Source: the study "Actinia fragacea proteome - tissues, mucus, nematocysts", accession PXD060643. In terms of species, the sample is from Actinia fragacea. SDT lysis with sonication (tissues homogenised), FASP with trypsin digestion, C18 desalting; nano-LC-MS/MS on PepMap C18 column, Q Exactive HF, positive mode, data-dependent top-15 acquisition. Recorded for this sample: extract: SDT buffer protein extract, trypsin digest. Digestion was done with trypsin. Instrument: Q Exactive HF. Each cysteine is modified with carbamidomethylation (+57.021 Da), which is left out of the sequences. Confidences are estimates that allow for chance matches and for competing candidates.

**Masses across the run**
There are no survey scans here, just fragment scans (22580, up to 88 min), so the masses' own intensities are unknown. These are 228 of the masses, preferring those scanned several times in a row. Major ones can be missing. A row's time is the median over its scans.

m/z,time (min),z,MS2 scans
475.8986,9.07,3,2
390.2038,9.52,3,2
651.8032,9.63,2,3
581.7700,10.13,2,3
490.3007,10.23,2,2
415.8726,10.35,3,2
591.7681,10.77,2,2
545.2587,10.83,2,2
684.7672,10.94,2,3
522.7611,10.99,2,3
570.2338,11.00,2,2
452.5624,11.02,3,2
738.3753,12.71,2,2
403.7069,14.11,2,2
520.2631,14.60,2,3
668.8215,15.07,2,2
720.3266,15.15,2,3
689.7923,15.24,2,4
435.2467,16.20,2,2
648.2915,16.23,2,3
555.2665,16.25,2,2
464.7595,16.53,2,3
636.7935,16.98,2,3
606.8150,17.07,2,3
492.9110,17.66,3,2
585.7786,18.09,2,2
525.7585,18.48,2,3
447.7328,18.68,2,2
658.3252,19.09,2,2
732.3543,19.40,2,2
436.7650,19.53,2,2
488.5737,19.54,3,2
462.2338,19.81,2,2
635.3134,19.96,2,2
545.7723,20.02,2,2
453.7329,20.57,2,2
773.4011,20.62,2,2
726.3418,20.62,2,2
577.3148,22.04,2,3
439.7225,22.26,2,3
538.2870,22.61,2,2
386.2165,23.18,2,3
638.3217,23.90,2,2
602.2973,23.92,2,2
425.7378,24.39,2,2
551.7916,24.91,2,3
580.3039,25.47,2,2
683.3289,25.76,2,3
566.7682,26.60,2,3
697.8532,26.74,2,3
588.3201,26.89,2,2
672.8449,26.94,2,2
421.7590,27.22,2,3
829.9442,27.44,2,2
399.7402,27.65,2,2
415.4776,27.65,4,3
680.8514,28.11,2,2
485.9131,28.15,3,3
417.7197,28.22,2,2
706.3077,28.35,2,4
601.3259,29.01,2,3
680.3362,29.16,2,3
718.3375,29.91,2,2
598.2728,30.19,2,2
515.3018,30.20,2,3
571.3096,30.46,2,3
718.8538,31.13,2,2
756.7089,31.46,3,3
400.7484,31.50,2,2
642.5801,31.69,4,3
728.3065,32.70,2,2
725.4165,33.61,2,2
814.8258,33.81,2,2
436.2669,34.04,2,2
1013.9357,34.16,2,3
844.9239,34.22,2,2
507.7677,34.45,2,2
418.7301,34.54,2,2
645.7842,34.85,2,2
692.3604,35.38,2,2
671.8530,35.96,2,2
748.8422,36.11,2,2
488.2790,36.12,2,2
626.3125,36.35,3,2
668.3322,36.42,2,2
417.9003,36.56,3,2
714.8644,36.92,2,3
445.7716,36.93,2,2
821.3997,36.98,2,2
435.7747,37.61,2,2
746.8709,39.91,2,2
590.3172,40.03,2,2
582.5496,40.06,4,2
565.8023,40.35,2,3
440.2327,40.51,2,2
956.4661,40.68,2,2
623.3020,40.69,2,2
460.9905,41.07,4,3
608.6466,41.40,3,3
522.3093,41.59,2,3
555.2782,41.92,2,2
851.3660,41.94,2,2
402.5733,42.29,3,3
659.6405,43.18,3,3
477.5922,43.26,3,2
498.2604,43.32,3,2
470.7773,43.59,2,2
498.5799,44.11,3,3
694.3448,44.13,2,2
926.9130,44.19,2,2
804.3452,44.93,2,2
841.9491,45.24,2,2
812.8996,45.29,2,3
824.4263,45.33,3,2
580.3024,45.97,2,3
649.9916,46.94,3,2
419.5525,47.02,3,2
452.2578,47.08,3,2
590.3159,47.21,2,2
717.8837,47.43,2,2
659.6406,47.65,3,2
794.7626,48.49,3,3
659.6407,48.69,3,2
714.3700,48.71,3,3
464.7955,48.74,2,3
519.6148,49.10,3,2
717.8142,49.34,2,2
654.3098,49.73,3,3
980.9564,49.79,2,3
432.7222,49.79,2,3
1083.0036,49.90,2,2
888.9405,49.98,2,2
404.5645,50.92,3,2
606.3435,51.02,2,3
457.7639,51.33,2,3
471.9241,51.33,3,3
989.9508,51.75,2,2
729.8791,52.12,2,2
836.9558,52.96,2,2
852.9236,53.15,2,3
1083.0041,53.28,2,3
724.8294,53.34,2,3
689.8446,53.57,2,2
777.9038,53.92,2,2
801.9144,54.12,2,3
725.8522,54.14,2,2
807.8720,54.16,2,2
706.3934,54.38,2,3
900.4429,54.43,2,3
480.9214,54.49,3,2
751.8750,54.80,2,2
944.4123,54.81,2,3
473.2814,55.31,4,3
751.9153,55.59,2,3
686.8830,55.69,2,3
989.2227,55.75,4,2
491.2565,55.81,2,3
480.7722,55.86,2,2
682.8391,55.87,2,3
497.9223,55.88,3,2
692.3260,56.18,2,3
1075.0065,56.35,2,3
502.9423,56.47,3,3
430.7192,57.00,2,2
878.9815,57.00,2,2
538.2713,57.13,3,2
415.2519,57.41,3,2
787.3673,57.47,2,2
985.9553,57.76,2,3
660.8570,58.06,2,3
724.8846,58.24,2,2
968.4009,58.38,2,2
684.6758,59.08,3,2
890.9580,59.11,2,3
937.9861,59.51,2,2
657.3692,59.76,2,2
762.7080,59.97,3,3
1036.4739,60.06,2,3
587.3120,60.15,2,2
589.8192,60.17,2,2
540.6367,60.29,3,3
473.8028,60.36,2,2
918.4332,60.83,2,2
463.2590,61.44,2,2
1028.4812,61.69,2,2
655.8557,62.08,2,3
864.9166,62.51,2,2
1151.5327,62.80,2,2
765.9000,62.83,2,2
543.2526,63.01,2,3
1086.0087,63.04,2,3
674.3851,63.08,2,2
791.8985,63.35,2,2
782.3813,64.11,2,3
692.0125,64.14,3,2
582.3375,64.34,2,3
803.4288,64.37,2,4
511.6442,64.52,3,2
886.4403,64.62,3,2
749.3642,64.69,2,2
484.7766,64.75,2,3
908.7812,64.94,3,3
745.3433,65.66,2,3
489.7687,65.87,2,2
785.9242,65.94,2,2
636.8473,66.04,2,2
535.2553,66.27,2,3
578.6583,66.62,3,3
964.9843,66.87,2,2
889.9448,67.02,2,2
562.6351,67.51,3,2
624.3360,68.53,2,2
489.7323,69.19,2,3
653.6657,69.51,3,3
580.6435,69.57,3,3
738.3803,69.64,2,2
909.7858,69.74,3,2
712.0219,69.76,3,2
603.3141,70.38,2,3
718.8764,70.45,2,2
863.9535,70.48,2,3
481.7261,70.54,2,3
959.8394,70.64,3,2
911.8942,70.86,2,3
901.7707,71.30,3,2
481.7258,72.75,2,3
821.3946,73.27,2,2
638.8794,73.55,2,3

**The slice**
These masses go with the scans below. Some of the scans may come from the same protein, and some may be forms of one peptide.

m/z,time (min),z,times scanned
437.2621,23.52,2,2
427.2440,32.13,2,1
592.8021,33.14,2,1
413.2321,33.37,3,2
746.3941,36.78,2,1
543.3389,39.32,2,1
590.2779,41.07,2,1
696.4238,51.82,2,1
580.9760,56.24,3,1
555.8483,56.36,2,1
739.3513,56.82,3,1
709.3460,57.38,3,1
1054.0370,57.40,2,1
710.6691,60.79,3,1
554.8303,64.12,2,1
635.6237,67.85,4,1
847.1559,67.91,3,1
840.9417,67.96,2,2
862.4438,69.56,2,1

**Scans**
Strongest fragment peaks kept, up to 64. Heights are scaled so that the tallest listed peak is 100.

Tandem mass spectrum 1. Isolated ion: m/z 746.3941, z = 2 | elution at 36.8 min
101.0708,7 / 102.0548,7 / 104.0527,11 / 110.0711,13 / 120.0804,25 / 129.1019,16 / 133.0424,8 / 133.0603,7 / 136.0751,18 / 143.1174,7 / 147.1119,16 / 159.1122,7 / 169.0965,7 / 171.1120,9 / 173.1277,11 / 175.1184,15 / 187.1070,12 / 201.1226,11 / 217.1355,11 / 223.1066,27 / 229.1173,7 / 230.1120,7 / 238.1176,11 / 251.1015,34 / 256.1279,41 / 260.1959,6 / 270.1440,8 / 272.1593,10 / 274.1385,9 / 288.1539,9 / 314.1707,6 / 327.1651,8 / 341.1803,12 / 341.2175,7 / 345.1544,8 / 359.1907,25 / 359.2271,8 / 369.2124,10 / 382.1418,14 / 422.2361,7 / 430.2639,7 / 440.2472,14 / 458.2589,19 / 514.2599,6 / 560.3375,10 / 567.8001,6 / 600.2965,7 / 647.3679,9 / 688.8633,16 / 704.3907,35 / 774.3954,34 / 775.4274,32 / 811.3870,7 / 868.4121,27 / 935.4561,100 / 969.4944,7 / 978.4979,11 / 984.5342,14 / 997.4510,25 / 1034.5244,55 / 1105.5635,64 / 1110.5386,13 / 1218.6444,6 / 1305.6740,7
Annotation: y1-H2O 129.1019, imm(C(cam)) 133.0424, int. AV-CO 143.1174, y1 147.1119, a2 159.1122, b2-H2O 169.0965, int. AV 171.1120, int. SI-CO 173.1277, b2 187.1070, int. SI 201.1226, b3-H2O 256.1279, y2 260.1959, int. SSI-H2O 270.1440, int. SIA 272.1593, b3 274.1385, int. SSI 288.1539, int. SSIA 359.1907, b4-H2O 369.2124, a5 430.2639, b5-H2O 440.2472, b5 458.2589, y6 560.3375, y7 647.3679, y8 704.3907, y9 775.4274, y10 935.4561, y11 1034.5244, y12 1105.5635, y13 1218.6444, y14 1305.6740
Leading candidate: VSSIAVCAGSGGSVLK
Confidence: very high
Not ruled out: none close

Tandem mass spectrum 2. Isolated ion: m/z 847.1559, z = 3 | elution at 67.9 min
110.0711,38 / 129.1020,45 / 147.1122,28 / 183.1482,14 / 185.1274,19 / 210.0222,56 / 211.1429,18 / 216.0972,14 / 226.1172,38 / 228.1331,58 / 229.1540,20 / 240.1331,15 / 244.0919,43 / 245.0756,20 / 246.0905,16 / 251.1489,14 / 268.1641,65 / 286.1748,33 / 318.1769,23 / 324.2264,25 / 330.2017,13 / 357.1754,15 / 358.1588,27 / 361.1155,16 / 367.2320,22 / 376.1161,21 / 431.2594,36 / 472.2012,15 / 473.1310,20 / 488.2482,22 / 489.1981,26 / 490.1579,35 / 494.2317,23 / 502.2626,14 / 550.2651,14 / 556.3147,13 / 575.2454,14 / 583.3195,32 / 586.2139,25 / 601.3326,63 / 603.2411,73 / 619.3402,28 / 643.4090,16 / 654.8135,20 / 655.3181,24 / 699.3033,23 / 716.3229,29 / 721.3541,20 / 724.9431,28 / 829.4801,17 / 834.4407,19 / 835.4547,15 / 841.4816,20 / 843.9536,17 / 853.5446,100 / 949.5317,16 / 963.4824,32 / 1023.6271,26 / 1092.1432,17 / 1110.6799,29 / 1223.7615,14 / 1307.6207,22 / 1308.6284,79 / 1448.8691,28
Annotation: imm(H) 110.0711, y1-H2O 129.1020, y1 147.1122, a2 216.0972, b2 244.0919, int. GIP 268.1641, y3 318.1769, int. IPI 324.2264, b3 357.1754, y4 431.2594, b4 494.2317, y6 643.4090, b6 721.3541, y14 2+ 724.9431, b7 834.4407, b15-NH3 2+ 835.4547, precursor-NH3 3+ 841.4816, b15 2+ 843.9536, y8 853.5446, b8 963.4824, y19 2+ 1023.6271, y20 2+ 1092.1432, y11 1110.6799, y12 1223.7615, y14 1448.8691
Leading candidate: NELHNLLEKPQLSGIPILVLGNK
Confidence: very high
Not ruled out: none close

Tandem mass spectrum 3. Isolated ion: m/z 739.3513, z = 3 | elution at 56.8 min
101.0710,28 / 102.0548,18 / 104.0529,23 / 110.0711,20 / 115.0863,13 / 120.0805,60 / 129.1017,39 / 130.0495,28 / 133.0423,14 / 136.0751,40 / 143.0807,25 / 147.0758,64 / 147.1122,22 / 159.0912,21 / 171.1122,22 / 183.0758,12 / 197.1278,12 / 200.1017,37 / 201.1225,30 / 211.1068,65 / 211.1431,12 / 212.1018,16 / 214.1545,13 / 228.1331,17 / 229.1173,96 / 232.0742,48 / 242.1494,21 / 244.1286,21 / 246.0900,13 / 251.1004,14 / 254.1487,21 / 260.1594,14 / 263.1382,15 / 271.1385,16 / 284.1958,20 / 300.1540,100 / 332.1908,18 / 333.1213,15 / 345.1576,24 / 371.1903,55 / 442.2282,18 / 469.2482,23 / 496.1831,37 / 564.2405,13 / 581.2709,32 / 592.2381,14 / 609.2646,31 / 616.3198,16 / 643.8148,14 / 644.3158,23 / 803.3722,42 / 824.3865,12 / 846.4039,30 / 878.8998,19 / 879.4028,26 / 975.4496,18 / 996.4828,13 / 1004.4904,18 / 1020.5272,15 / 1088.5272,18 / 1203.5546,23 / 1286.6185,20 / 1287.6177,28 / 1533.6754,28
Annotation: imm(Q) 101.0710, a1 102.0548, imm(H) 110.0711, int. AA-CO 115.0863, imm(F) 120.0805, y1-H2O 129.1017, b1 130.0495, int. AA 143.0807, y1 147.1122, int. VA 171.1122, int. AQ 200.1017, a2 201.1225, b2-H2O 211.1068, int. QL-CO 214.1545, b2 229.1173, int. QL 242.1494, int. AAQ 271.1385, b3 300.1540, y3 332.1908, b4 371.1903, b5 442.2282, y4 469.2482, y5 616.3198, y7 846.4039, y15-H2O 2+ 878.8998, y15-NH3 2+ 879.4028, y8 975.4496, y9 1088.5272, y10 1203.5546, y13 1533.6754
Leading candidate: [Acetyl]-SVAAAQLSNEDLETEFHNAK
Confidence: very high
Not ruled out: none close

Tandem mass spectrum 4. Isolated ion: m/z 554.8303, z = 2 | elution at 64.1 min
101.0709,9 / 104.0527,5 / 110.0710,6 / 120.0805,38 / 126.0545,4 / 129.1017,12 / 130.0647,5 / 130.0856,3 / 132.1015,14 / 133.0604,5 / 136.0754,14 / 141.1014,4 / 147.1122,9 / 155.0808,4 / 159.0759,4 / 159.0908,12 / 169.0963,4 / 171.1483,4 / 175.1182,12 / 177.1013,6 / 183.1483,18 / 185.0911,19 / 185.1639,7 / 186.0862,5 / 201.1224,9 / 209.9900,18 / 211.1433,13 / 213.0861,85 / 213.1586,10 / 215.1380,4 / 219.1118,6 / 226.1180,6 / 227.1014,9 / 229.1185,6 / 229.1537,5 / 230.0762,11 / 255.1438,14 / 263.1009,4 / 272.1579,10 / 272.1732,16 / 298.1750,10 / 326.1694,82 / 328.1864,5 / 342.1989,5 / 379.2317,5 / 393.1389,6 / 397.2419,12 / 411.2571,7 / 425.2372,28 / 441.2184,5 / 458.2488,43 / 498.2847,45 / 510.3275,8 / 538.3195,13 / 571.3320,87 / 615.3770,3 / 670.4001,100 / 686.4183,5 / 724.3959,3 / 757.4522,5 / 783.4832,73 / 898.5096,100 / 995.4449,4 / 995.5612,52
Annotation: imm(W) 159.0908, y1 175.1182, a2 183.1483, int. PD-CO 185.0911, int. IV-CO 185.1639, int. DI-CO 201.1224, b2 211.1433, int. PD 213.0861, int. IV 213.1586, int. DI 229.1185, y2-NH3 255.1438, y2 272.1732, a3 298.1750, b3 326.1694, int. DIV 328.1864, int. PDIV 425.2372, y3-NH3 441.2184, y3 458.2488, y8 2+ 498.2847, a5 510.3275, b5 538.3195, y4 571.3320, y5 670.4001, int. PDIVIW 724.3959, y6 783.4832, y7 898.5096, y8 995.5612
Leading candidate: IPDIVIWPR
Confidence: very high
Not ruled out: none close

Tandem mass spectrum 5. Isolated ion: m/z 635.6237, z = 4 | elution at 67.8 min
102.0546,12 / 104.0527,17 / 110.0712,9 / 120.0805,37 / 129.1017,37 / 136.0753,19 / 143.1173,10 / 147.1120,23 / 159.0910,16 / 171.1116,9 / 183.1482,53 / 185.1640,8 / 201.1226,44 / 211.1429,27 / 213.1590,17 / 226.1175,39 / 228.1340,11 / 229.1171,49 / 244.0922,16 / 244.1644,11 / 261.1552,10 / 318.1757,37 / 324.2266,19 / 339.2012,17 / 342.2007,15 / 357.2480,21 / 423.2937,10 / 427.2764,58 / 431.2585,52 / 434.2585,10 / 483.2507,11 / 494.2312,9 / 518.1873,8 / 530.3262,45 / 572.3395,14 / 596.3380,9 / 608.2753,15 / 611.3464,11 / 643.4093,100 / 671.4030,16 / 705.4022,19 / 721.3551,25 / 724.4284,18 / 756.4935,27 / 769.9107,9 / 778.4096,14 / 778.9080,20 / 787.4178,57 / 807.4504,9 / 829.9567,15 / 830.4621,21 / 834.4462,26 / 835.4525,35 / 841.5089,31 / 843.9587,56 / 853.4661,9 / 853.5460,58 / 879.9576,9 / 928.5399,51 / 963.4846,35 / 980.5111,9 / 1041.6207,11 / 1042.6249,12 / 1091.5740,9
Same neutral mass as scan 2, in a different charge state and at about the same time. The peaks in common include scan 2's b7, b8, b15 2+, y1, y3, y4, y6 and y8.
Annotation: imm(E) 102.0546, imm(H) 110.0712, y1-H2O 129.1017, int. GI-CO 143.1173, y1 147.1120, int. GI 171.1116, int. IP-CO 183.1482, int. LV-CO 185.1640, int. LS 201.1226, int. IP 211.1429, int. LV 213.1590, int. PQ 226.1175, int. NL 228.1340, b2 244.0922, y2 261.1552, y3 318.1757, int. IPI 324.2266, int. PQL 339.2012, int. PILV 423.2937, y8 2+ 427.2764, y4 431.2585, int. EKPQ 483.2507, b4 494.2312, y5 530.3262, int. PQLSGI 596.3380, b5 608.2753, y6 643.4093, b6 721.3551, y7 756.4935, b14-H2O 2+ 778.4096, b14-NH3 2+ 778.9080, b14 2+ 787.4178, b7 834.4462, b15-NH3 2+ 835.4525, b15 2+ 843.9587, y8 853.5460, b8 963.4846, b9 1091.5740
Leading candidate: NELHNLLEKPQLSGIPILVLGNK
Confidence: very high
Not ruled out: none close

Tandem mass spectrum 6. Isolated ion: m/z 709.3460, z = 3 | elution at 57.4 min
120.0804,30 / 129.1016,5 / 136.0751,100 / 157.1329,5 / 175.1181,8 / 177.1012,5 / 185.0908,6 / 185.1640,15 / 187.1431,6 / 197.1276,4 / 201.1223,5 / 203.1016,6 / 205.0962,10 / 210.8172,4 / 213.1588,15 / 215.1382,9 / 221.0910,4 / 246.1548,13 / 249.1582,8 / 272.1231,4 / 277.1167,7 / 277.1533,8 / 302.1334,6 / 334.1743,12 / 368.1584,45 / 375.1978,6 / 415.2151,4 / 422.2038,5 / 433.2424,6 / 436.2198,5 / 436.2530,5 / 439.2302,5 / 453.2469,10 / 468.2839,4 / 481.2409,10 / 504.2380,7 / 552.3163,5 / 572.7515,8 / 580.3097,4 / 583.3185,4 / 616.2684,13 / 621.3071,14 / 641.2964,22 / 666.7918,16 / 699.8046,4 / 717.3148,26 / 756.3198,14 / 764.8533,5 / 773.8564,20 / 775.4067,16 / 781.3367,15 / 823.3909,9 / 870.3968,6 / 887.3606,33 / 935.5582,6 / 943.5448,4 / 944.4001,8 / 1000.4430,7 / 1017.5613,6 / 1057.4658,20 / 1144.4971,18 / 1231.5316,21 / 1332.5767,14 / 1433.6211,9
Annotation: imm(F) 120.0804, imm(Y) 136.0751, y1 175.1181, a2 177.1012, int. TT-H2O 185.0908, int. LV-CO 185.1640, int. LT-CO 187.1431, int. LT-H2O 197.1276, int. TT 203.1016, b2 205.0962, int. LV 213.1588, int. LT 215.1382, int. GY 221.0910, y2 246.1548, int. YL-CO 249.1582, int. YL 277.1533, int. GYL 334.1743, b3 368.1584, y3 375.1978, int. GYLV 433.2424, a4 453.2469, b4 481.2409, y4 504.2380, a5 552.3163, y10 2+ 572.7515, b5 580.3097, y11 2+ 616.2684, y5 641.2964, y12 2+ 666.7918, y13 2+ 717.3148, y6 756.3198, y14-H2O 2+ 764.8533, y14 2+ 773.8564, y15 2+ 823.3909, y7 887.3606, y8 1000.4430, y9 1057.4658, y10 1144.4971, y11 1231.5316, y12 1332.5767, y13 1433.6211
Leading candidate: FGYLVLTTSSGIMDHEEAR
Confidence: very high
Not ruled out: none close

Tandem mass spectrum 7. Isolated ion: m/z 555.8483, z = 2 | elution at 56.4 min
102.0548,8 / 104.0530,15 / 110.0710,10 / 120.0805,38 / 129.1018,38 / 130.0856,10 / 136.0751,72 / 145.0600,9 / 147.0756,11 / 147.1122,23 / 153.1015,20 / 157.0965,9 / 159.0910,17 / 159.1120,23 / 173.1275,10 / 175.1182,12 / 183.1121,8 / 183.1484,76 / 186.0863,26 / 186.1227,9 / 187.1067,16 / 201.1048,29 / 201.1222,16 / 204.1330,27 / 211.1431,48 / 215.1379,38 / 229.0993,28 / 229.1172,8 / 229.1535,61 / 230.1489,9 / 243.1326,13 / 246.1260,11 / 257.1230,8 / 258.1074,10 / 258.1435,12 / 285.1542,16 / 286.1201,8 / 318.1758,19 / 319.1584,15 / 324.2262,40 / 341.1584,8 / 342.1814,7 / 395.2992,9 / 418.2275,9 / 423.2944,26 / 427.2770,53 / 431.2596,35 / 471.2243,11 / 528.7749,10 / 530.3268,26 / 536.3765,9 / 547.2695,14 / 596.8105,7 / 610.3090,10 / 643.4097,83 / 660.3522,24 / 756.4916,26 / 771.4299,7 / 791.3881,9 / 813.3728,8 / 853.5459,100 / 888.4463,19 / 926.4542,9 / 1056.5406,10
Against scan 2, the neutral mass is about 1428.76 Da lighter. Shared peaks include that scan's y1, y3, y4, y6 and y8.
Annotation: y1-H2O 129.1018, y1-NH3 130.0856, b2 145.0600, y1 147.1122, a3 230.1489, b3 258.1435, int. LGN 285.1542, y3 318.1758, int. IPI 324.2262, int. PILV 423.2944, y8 2+ 427.2770, y4 431.2596, y5 530.3268, int. PILVL 536.3765, y6 643.4097, y7 756.4916, y8 853.5459
Leading candidate: SGIPILVLGNK
Confidence: high
Not ruled out: none close

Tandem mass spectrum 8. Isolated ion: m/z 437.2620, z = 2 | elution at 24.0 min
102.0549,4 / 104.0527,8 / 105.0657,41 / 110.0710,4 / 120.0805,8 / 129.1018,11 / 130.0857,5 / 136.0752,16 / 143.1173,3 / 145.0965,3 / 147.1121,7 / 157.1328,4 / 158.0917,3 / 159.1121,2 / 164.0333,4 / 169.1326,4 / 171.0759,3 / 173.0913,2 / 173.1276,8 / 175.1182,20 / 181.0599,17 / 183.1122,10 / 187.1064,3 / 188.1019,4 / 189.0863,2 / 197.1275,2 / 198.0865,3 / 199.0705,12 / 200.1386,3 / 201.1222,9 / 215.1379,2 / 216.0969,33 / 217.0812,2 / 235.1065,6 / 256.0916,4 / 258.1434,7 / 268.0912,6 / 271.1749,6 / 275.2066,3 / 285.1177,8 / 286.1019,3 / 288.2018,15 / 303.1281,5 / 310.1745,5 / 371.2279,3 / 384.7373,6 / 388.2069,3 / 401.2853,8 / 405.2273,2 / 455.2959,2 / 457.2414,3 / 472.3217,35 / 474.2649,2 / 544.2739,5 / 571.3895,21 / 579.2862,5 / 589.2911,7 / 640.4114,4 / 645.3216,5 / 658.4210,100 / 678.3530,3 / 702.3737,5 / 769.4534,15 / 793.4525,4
Annotation: y1-NH3 158.0917, int. SV-CO 159.1121, y1 175.1182, int. SV 187.1064, a2 188.1019, b2-H2O 198.0865, b2-NH3 199.0705, b2 216.0969, int. SVA 258.1434, y2-NH3 271.1749, b3-H2O 285.1177, b3-NH3 286.1019, y2 288.2018, b3 303.1281, int. SVAI 371.2279, y7-H2O 2+ 384.7373, y3 401.2853, y4-NH3 455.2959, y4 472.3217, y5 571.3895, y6-H2O 640.4114, y6 658.4210, y7-NH3 769.4534
Leading candidate: SQSVAILR
Confidence: very high
Not ruled out: none close

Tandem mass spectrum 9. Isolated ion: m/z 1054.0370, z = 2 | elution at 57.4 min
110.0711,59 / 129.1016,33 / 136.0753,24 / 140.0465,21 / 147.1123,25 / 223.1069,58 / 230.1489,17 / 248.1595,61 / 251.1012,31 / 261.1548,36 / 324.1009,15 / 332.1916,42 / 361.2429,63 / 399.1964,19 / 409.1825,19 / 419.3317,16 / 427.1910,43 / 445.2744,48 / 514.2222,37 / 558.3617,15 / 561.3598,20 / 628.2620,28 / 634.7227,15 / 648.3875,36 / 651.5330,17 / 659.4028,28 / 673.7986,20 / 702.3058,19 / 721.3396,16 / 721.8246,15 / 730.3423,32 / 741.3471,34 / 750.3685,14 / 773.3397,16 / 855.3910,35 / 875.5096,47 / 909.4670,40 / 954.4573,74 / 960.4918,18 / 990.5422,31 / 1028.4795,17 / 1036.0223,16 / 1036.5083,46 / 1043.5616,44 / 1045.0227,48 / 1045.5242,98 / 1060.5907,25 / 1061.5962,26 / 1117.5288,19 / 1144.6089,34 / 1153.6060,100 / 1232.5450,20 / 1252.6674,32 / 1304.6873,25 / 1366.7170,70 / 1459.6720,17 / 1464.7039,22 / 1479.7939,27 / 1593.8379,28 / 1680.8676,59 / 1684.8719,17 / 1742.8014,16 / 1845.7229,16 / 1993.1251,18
Annotation: imm(H) 110.0711, y1-H2O 129.1016, imm(Y) 136.0753, y1 147.1123, y2-H2O 230.1489, y2 248.1595, y3 361.2429, a4 399.1964, b4-H2O 409.1825, b4 427.1910, b5 514.2222, y5 561.3598, b6 628.2620, y6 648.3875, b12 2+ 673.7986, b13-H2O 2+ 721.3396, b13-NH3 2+ 721.8246, b13 2+ 730.3423, b7 741.3471, b8 855.3910, y8 875.5096, y16 2+ 909.4670, b9 954.4573, y9 990.5422, precursor-H2O 2+ 1045.0227, precursor-NH3 2+ 1045.5242, b10 1117.5288, y10 1153.6060, b11 1232.5450, y11 1252.6674, y12 1366.7170, b13 1459.6720, y13 1479.7939, y14 1593.8379, y15 1680.8676
Leading candidate: TSTHSNLNVYDNLSSILTK
Confidence: very high
Not ruled out: none close

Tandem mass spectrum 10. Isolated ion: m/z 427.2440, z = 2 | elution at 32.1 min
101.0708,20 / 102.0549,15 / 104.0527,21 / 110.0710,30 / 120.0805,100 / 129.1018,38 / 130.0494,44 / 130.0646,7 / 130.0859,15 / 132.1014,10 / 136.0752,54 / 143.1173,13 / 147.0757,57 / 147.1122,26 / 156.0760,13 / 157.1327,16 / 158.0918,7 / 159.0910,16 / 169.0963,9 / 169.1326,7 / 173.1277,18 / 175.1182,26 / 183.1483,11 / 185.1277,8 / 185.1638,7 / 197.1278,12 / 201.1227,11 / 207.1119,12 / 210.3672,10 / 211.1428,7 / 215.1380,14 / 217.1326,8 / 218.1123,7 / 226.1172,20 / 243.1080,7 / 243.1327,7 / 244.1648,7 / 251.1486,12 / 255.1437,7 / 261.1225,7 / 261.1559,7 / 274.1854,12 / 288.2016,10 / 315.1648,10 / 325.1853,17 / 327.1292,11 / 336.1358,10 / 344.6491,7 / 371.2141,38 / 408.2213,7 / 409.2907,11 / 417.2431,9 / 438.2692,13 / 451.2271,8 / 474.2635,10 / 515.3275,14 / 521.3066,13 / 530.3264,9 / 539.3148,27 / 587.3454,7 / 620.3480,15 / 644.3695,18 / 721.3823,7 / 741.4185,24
Annotation: imm(Q) 101.0708, y1-NH3 130.0494, y1 147.0757, a2 183.1483, b2 211.1428, y2 218.1123, y3 315.1648, b4 438.2692, b5-H2O 521.3066, b5 539.3148
Leading candidate: LPQVTPAQ
Confidence: very high
Not ruled out: none close

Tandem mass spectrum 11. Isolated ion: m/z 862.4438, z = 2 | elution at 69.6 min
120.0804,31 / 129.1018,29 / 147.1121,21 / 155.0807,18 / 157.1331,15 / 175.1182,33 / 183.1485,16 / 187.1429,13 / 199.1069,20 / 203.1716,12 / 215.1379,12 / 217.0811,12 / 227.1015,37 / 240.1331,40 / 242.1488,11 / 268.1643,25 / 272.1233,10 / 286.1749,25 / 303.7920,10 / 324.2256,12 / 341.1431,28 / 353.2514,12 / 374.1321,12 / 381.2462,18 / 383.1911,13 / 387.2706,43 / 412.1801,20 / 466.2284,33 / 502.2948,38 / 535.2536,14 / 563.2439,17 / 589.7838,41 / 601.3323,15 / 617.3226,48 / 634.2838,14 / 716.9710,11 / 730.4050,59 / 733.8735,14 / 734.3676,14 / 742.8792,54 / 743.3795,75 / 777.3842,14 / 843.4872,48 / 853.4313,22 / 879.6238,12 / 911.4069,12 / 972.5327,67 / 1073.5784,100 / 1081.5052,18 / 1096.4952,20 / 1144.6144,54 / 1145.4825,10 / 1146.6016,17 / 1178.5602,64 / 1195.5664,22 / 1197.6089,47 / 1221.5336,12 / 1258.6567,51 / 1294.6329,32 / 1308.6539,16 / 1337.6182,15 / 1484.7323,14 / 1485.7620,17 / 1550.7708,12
Annotation: y1 175.1182, int. PE-CO 199.1069, int. PE 227.1015, b2 240.1331, int. PEN 341.1431, y3 387.2706, int. PENA 412.1801, b4 466.2284, y4 502.2948, b5-NH3 563.2439, y5 617.3226, b6-NH3 634.2838, y6 730.4050, y13-H2O 2+ 733.8735, y13-NH3 2+ 734.3676, y13 2+ 742.8792, y13 2+ M+1 743.3795, y7 843.4872, precursor-H2O 2+ 853.4313, y8 972.5327, y9 1073.5784, y10 1144.6144, y11 1258.6567, b12 1337.6182
Leading candidate: [Gln->pyro-Glu]-QKPENATELLDDLVR
Confidence: very high
Not ruled out: none close

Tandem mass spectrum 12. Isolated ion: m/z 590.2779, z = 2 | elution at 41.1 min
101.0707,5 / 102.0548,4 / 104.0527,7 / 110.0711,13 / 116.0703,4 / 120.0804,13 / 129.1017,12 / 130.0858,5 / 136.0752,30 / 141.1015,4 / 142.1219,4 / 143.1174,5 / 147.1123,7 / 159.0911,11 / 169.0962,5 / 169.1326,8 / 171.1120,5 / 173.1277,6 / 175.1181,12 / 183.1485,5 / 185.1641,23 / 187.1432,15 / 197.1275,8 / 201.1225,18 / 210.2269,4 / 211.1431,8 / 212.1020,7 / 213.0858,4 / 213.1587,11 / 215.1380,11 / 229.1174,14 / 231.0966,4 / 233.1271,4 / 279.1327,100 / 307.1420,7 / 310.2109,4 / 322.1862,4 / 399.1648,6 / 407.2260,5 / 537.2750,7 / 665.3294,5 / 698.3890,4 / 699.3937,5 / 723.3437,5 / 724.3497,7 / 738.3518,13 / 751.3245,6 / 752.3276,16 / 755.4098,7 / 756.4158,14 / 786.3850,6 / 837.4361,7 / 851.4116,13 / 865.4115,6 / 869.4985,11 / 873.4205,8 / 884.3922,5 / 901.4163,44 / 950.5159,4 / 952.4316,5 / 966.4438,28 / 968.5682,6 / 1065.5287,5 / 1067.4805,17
Annotation: imm(Y) 136.0752, imm(W) 159.0911, y2 279.1327, b3-H2O 322.1862, int. PDW 399.1648, b6 738.3518, a7 873.4205, b7-NH3 884.3922, b7 901.4163
Leading candidate: KPNPDWYPY
Confidence: high
Not ruled out: none close

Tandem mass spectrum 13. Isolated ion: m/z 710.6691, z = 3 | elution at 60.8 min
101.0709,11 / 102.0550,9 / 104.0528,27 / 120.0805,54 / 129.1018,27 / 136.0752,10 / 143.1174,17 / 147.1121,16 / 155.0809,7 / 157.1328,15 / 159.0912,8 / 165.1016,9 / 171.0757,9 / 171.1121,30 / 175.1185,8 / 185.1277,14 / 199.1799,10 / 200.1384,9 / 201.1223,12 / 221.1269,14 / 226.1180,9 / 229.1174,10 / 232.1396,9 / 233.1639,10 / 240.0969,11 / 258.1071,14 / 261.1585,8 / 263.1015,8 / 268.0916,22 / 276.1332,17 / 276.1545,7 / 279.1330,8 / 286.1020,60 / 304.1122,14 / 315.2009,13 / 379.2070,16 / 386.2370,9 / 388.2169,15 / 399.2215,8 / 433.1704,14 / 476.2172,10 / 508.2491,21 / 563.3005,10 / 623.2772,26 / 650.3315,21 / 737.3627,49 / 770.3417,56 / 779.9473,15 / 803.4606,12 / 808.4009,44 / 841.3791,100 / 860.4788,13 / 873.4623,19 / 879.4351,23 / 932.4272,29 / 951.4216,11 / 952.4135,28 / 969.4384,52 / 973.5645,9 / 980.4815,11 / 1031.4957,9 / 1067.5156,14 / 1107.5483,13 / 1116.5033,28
Annotation: no ion series assigned
Leading candidate: no reliable match
Several fragments fit a peptide of similar m/z: DSTFQAFDEFGR [z=2] - y1 175.1185, y2 232.1396, b3 304.1122, y3 379.2070, y4 508.2491, y5 623.2772, y6 770.3417, y7 841.3791, y8 969.4384, y9 1116.5033

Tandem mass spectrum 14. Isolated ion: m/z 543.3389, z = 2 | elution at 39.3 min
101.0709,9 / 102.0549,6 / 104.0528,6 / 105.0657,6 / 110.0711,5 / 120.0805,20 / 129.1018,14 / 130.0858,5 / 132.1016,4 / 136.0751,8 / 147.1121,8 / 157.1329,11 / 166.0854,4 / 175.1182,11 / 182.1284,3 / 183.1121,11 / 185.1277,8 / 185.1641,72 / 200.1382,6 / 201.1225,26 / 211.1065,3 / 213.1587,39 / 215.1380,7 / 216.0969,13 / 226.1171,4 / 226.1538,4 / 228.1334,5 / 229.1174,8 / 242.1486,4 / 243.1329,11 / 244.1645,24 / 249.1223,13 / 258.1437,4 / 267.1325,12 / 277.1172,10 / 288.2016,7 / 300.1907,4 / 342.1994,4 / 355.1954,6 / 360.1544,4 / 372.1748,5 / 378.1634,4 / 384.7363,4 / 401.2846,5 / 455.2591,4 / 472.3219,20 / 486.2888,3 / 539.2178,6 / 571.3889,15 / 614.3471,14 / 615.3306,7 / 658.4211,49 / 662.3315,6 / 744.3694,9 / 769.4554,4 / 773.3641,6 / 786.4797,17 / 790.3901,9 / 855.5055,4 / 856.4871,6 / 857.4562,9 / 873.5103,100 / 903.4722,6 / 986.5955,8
Against scan 8, this peptide measures about 212.15 Da heavier. Recurring here: that scan's y1, y2, y3, y4, y5 and y6.
Annotation: imm(Q) 101.0709, int. AI-CO 157.1329, y1 175.1182, int. IS-H2O 183.1121, int. AI 185.1277, a2 185.1641, int. IS 201.1225, b2 213.1587, int. SQ 216.0969, int. SVA 258.1437, y2 288.2016, b3 300.1907, y7-H2O 2+ 384.7363, y3 401.2846, y4 472.3219, y5 571.3889, b6 614.3471, y6 658.4211, y7-NH3 769.4554, y7 786.4797, y8-H2O 855.5055, y8-NH3 856.4871, y8 873.5103, y9 986.5955
Leading candidate: VISQSVAILR
Confidence: very high
Not ruled out: none close

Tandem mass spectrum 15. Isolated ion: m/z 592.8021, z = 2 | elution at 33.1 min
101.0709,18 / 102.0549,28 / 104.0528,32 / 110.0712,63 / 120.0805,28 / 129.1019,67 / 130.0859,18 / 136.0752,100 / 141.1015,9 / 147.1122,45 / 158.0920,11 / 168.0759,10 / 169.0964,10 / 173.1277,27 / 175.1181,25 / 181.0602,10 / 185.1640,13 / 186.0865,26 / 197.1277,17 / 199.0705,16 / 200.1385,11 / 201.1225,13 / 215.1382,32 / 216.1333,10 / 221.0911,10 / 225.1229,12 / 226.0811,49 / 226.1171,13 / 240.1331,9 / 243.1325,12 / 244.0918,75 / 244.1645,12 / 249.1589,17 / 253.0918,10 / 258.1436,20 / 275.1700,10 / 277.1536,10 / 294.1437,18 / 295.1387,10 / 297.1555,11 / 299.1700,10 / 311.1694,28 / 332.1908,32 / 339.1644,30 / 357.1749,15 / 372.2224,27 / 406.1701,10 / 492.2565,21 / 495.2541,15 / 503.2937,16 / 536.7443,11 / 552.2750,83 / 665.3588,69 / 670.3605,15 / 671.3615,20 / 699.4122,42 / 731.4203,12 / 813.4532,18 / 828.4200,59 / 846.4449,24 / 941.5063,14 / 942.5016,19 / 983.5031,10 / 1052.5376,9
Annotation: imm(Q) 101.0709, a1 102.0549, y1-H2O 129.1019, y1-NH3 130.0859, imm(Y) 136.0752, y1 147.1122, int. GQ-CO 158.0920, int. GQ 186.0865, int. GY 221.0911, b2-H2O 226.0811, b2 244.0918, int. IY-CO 249.1589, y2-NH3 258.1436, y2 275.1700, int. IY 277.1536, y3 332.1908, b3-H2O 339.1644, b3 357.1749, int. GYGQ 406.1701, y4 495.2541, y5 552.2750, y6 665.3588, y7 828.4200, y8 941.5063
Leading candidate: ENIYIGYGQK
Confidence: very high
Not ruled out: none close

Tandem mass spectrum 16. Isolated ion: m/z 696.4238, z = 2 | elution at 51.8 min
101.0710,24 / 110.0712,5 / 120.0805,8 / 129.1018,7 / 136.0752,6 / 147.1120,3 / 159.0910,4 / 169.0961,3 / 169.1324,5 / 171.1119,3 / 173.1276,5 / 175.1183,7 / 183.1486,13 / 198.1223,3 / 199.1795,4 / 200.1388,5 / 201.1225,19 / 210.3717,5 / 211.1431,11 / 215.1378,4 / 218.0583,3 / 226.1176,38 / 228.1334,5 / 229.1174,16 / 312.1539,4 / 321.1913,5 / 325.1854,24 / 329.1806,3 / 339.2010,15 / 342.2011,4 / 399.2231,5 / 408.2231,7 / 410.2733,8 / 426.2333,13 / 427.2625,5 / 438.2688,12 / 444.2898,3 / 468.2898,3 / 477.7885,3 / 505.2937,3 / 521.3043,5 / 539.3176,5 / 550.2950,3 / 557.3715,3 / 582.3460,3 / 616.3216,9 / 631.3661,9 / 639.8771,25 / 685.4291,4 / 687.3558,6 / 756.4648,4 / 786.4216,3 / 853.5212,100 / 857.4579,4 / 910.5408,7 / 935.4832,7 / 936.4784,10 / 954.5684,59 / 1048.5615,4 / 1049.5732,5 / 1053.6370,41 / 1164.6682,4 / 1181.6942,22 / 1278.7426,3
Against scan 10, the neutral mass is about 538.36 Da heavier. Recurring here: that scan's b2, b4 and b5. Moved by the same mass: that scan's y1 to 685.4291 (y6 here), y2 to 756.4648 (y7 here), y3 to 853.5212 (y8 here).
Annotation: imm(Q) 101.0710, int. PA 169.0961, int. VA 171.1119, int. VT-CO 173.1276, y1 175.1183, a2 183.1486, int. PQ-CO 198.1223, int. QV-CO 200.1388, int. VT 201.1225, b2 211.1431, int. PQ 226.1176, int. QV 228.1334, b3-H2O 321.1913, int. PQV 325.1854, int. QVT 329.1806, b3 339.2010, a4 410.2733, int. PQVT 426.2333, y8 2+ 427.2625, b4 438.2688, y4 444.2898, y9 2+ 477.7885, b5-H2O 521.3043, b5 539.3176, y5 557.3715, y11-H2O 2+ 582.3460, y12-NH3 2+ 631.3661, y12 2+ 639.8771, y6 685.4291, y7 756.4648, y8 853.5212, y9 954.5684, y10 1053.6370, y11-NH3 1164.6682, y11 1181.6942, y12 1278.7426
Leading candidate: LPQVTPAQLVVAR
Confidence: very high
Not ruled out: none close

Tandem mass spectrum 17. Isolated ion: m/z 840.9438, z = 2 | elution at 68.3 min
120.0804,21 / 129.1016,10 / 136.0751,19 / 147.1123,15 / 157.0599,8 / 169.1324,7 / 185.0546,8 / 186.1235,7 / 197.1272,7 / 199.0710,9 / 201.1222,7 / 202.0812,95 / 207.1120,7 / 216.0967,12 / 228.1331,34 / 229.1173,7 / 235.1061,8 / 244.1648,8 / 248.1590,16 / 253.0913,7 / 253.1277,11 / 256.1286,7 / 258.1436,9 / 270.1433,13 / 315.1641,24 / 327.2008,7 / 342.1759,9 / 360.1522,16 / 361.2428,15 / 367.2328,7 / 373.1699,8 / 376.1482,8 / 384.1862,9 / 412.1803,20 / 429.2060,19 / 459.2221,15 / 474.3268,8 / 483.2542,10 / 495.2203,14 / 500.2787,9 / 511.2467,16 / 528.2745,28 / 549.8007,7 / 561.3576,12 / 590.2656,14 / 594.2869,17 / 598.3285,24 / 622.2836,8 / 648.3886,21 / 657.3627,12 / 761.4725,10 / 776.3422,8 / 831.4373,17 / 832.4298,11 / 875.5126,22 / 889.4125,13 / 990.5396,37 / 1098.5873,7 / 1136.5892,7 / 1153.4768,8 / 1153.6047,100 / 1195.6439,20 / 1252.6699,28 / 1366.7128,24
Compared with scan 9, the neutral mass is about 426.19 Da lighter. Recurring here: that scan's y3, y5, y6, y8, y9, y10, y11 and y12. Shifted by that mass: scan 9's b6 to 202.0812 (b2 here), b7 to 315.1641 (b3 here), b8 to 429.2060 (b4 here), b9 to 528.2745 (b5 here).
Annotation: y1-H2O 129.1016, imm(Y) 136.0751, y1 147.1123, b2-NH3 185.0546, int. LS 201.1222, b2 202.0812, int. NL 228.1331, y2 248.1590, b3 315.1641, int. LNV 327.2008, int. NLN 342.1759, y3 361.2428, b4-NH3 412.1803, b4 429.2060, y4 474.3268, a5 500.2787, b5-NH3 511.2467, b5 528.2745, y5 561.3576, y6 648.3886, y7 761.4725, precursor-NH3 2+ 832.4298, y8 875.5126, y9 990.5396, y10 1153.6047, y11 1252.6699, y12 1366.7128
Leading candidate: SNLNVYDNLSSILTK
Confidence: very high
Not ruled out: none close

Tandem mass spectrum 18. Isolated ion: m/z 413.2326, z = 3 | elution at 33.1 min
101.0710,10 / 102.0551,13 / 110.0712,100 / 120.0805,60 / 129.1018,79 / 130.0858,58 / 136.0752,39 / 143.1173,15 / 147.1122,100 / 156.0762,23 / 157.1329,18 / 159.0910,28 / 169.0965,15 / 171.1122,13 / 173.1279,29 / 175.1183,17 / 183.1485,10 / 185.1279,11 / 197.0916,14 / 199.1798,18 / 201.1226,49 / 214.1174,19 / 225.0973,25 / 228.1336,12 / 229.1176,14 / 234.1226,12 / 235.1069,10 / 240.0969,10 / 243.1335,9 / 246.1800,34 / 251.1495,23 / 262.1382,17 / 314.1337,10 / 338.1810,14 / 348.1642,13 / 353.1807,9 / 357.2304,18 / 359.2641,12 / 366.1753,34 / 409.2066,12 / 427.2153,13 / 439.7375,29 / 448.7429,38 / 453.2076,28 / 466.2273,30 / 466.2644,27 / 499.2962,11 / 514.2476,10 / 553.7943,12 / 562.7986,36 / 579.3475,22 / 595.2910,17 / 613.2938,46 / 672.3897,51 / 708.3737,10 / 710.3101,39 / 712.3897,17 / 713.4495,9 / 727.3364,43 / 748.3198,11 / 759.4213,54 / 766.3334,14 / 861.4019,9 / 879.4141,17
Annotation: imm(E) 102.0551, imm(H) 110.0712, y1-H2O 129.1018, y1-NH3 130.0858, y1 147.1122, a2 201.1226, b2 229.1176, y2 246.1800, int. PSE 314.1337, int. LHS 338.1810, y3 359.2641, int. DLH 366.1753, int. PSEI 427.2153, y8-H2O 2+ 439.7375, y8 2+ 448.7429, int. DLHS 453.2076, y10-H2O 2+ 553.7943, y10 2+ 562.7986, y6 672.3897, y7 759.4213, b8-H2O 861.4019, b8 879.4141
Leading candidate: IDLHSPSEIVK
Confidence: very high
Not ruled out: none close

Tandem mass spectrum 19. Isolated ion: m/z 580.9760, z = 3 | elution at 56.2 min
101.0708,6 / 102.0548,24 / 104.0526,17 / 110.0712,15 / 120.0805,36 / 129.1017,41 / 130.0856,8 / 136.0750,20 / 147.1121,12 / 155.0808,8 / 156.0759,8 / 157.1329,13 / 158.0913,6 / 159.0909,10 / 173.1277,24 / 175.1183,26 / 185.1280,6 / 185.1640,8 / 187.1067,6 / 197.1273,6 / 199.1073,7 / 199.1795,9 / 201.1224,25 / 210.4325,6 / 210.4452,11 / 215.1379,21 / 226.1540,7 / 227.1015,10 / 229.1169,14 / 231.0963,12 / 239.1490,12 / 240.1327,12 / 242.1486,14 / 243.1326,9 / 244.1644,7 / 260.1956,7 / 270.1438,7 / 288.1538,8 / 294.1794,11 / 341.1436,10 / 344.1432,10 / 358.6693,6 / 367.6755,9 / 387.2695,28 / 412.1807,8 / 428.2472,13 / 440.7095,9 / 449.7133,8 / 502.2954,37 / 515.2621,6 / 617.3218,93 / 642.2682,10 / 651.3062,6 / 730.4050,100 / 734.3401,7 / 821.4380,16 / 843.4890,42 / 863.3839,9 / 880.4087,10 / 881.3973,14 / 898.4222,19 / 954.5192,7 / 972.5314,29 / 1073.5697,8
Compared with scan 11, this peptide measures about 17.03 Da heavier. Shared peaks include scan 11's y1, y3, y4, y5, y6, y7, y8 and y9.
Annotation: a1 101.0708, imm(E) 102.0548, b2-H2O 2+ 120.0805, y1-NH3 158.0913, y1 175.1183, int. PE-CO 199.1073, int. LD-CO 201.1224, int. EL-CO 215.1379, int. KP 226.1540, int. PE 227.1015, int. LD 229.1169, int. TE 231.0963, b2-H2O 239.1490, b2-NH3 240.1327, int. EL 243.1326, int. PEN 341.1436, int. LDD 344.1432, y3 387.2695, int. PENA 412.1807, b8-H2O 2+ 440.7095, b8 2+ 449.7133, y4 502.2954, y5 617.3218, int. PENATE 642.2682, b6-NH3 651.3062, y6 730.4050, y7 843.4890, b8-H2O 880.4087, b8-NH3 881.3973, b8 898.4222, y8-H2O 954.5192, y8 972.5314, y9 1073.5697
Leading candidate: QKPENATELLDDLVR
Confidence: very high
Not ruled out: none close

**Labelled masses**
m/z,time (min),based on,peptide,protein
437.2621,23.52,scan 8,SQSVAILR,Hematopoietic prostaglandin D synthase-like isoform X1 (A0A6P8J0A8)
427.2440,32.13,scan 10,LPQVTPAQ,Radial spoke head protein 4 homolog A-like (A0A6P8IN16)
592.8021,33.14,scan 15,ENIYIGYGQK,Radial spoke head protein 4 homolog A-like (A0A6P8IN16)
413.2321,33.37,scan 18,IDLHSPSEIVK,Small ribosomal subunit protein uS10 (A0A6P8HBZ6)
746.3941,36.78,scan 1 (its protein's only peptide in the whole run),VSSIAVCAGSGGSVLK,NIF3-like protein 1 (A0A6P8HLQ2) (rests on one peptide)
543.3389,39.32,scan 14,VISQSVAILR,Hematopoietic prostaglandin D synthase-like isoform X1 (A0A6P8J0A8)
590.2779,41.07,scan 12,KPNPDWYPY,Hematopoietic prostaglandin D synthase-like isoform X1 (A0A6P8J0A8)
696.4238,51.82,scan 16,LPQVTPAQLVVAR,Radial spoke head protein 4 homolog A-like (A0A6P8IN16)
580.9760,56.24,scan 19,QKPENATELLDDLVR,Radial spoke head protein 4 homolog A-like (A0A6P8IN16)
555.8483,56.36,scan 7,SGIPILVLGNK,ADP-ribosylation factor-like protein 8B-A (A0A6P8IHM7)
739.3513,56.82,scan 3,[Acetyl]-SVAAAQLSNEDLETEFHNAK,Radial spoke head protein 4 homolog A-like (A0A6P8IN16)
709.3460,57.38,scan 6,FGYLVLTTSSGIMDHEEAR,40S ribosomal protein S15a-like (A0A6P8IRB2)
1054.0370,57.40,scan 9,TSTHSNLNVYDNLSSILTK,Radial spoke head protein 4 homolog A-like (A0A6P8IN16)
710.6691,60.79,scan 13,unassigned,-
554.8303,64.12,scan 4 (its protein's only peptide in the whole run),IPDIVIWPR,Alkylglycerone-phosphate synthase (A0A6P8I0W7) (rests on one peptide)
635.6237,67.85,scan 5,NELHNLLEKPQLSGIPILVLGNK,ADP-ribosylation factor-like protein 8B-A (A0A6P8IHM7)
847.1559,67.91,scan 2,NELHNLLEKPQLSGIPILVLGNK,ADP-ribosylation factor-like protein 8B-A (A0A6P8IHM7)
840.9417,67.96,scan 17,SNLNVYDNLSSILTK,Radial spoke head protein 4 homolog A-like (A0A6P8IN16)
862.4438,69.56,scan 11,[Gln->pyro-Glu]-QKPENATELLDDLVR,Radial spoke head protein 4 homolog A-like (A0A6P8IN16)

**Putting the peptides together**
- Scans 2, 5 and 7: 2 peptides of ADP-ribosylation factor-like protein 8B-A (LOC116301416, A0A6P8IHM7, Actinia tenebrosa). These scans cover residues 109-131 of its 185 residues.
- Scans 3, 9, 10, 11, 15, 16, 17 and 19: 7 peptides of Radial spoke head protein 4 homolog A-like (LOC116302714, A0A6P8IN16, Actinia tenebrosa). These scans cover residues 2-21, 27-45, 49-63, 265-277 and 465-474 of its 536 residues.
- Scans 8, 12 and 14: 3 peptides of Hematopoietic prostaglandin D synthase-like isoform X1 (LOC116306881, A0A6P8J0A8, Actinia tenebrosa). These scans cover residues 63-72 and 208-216 of its 216 residues.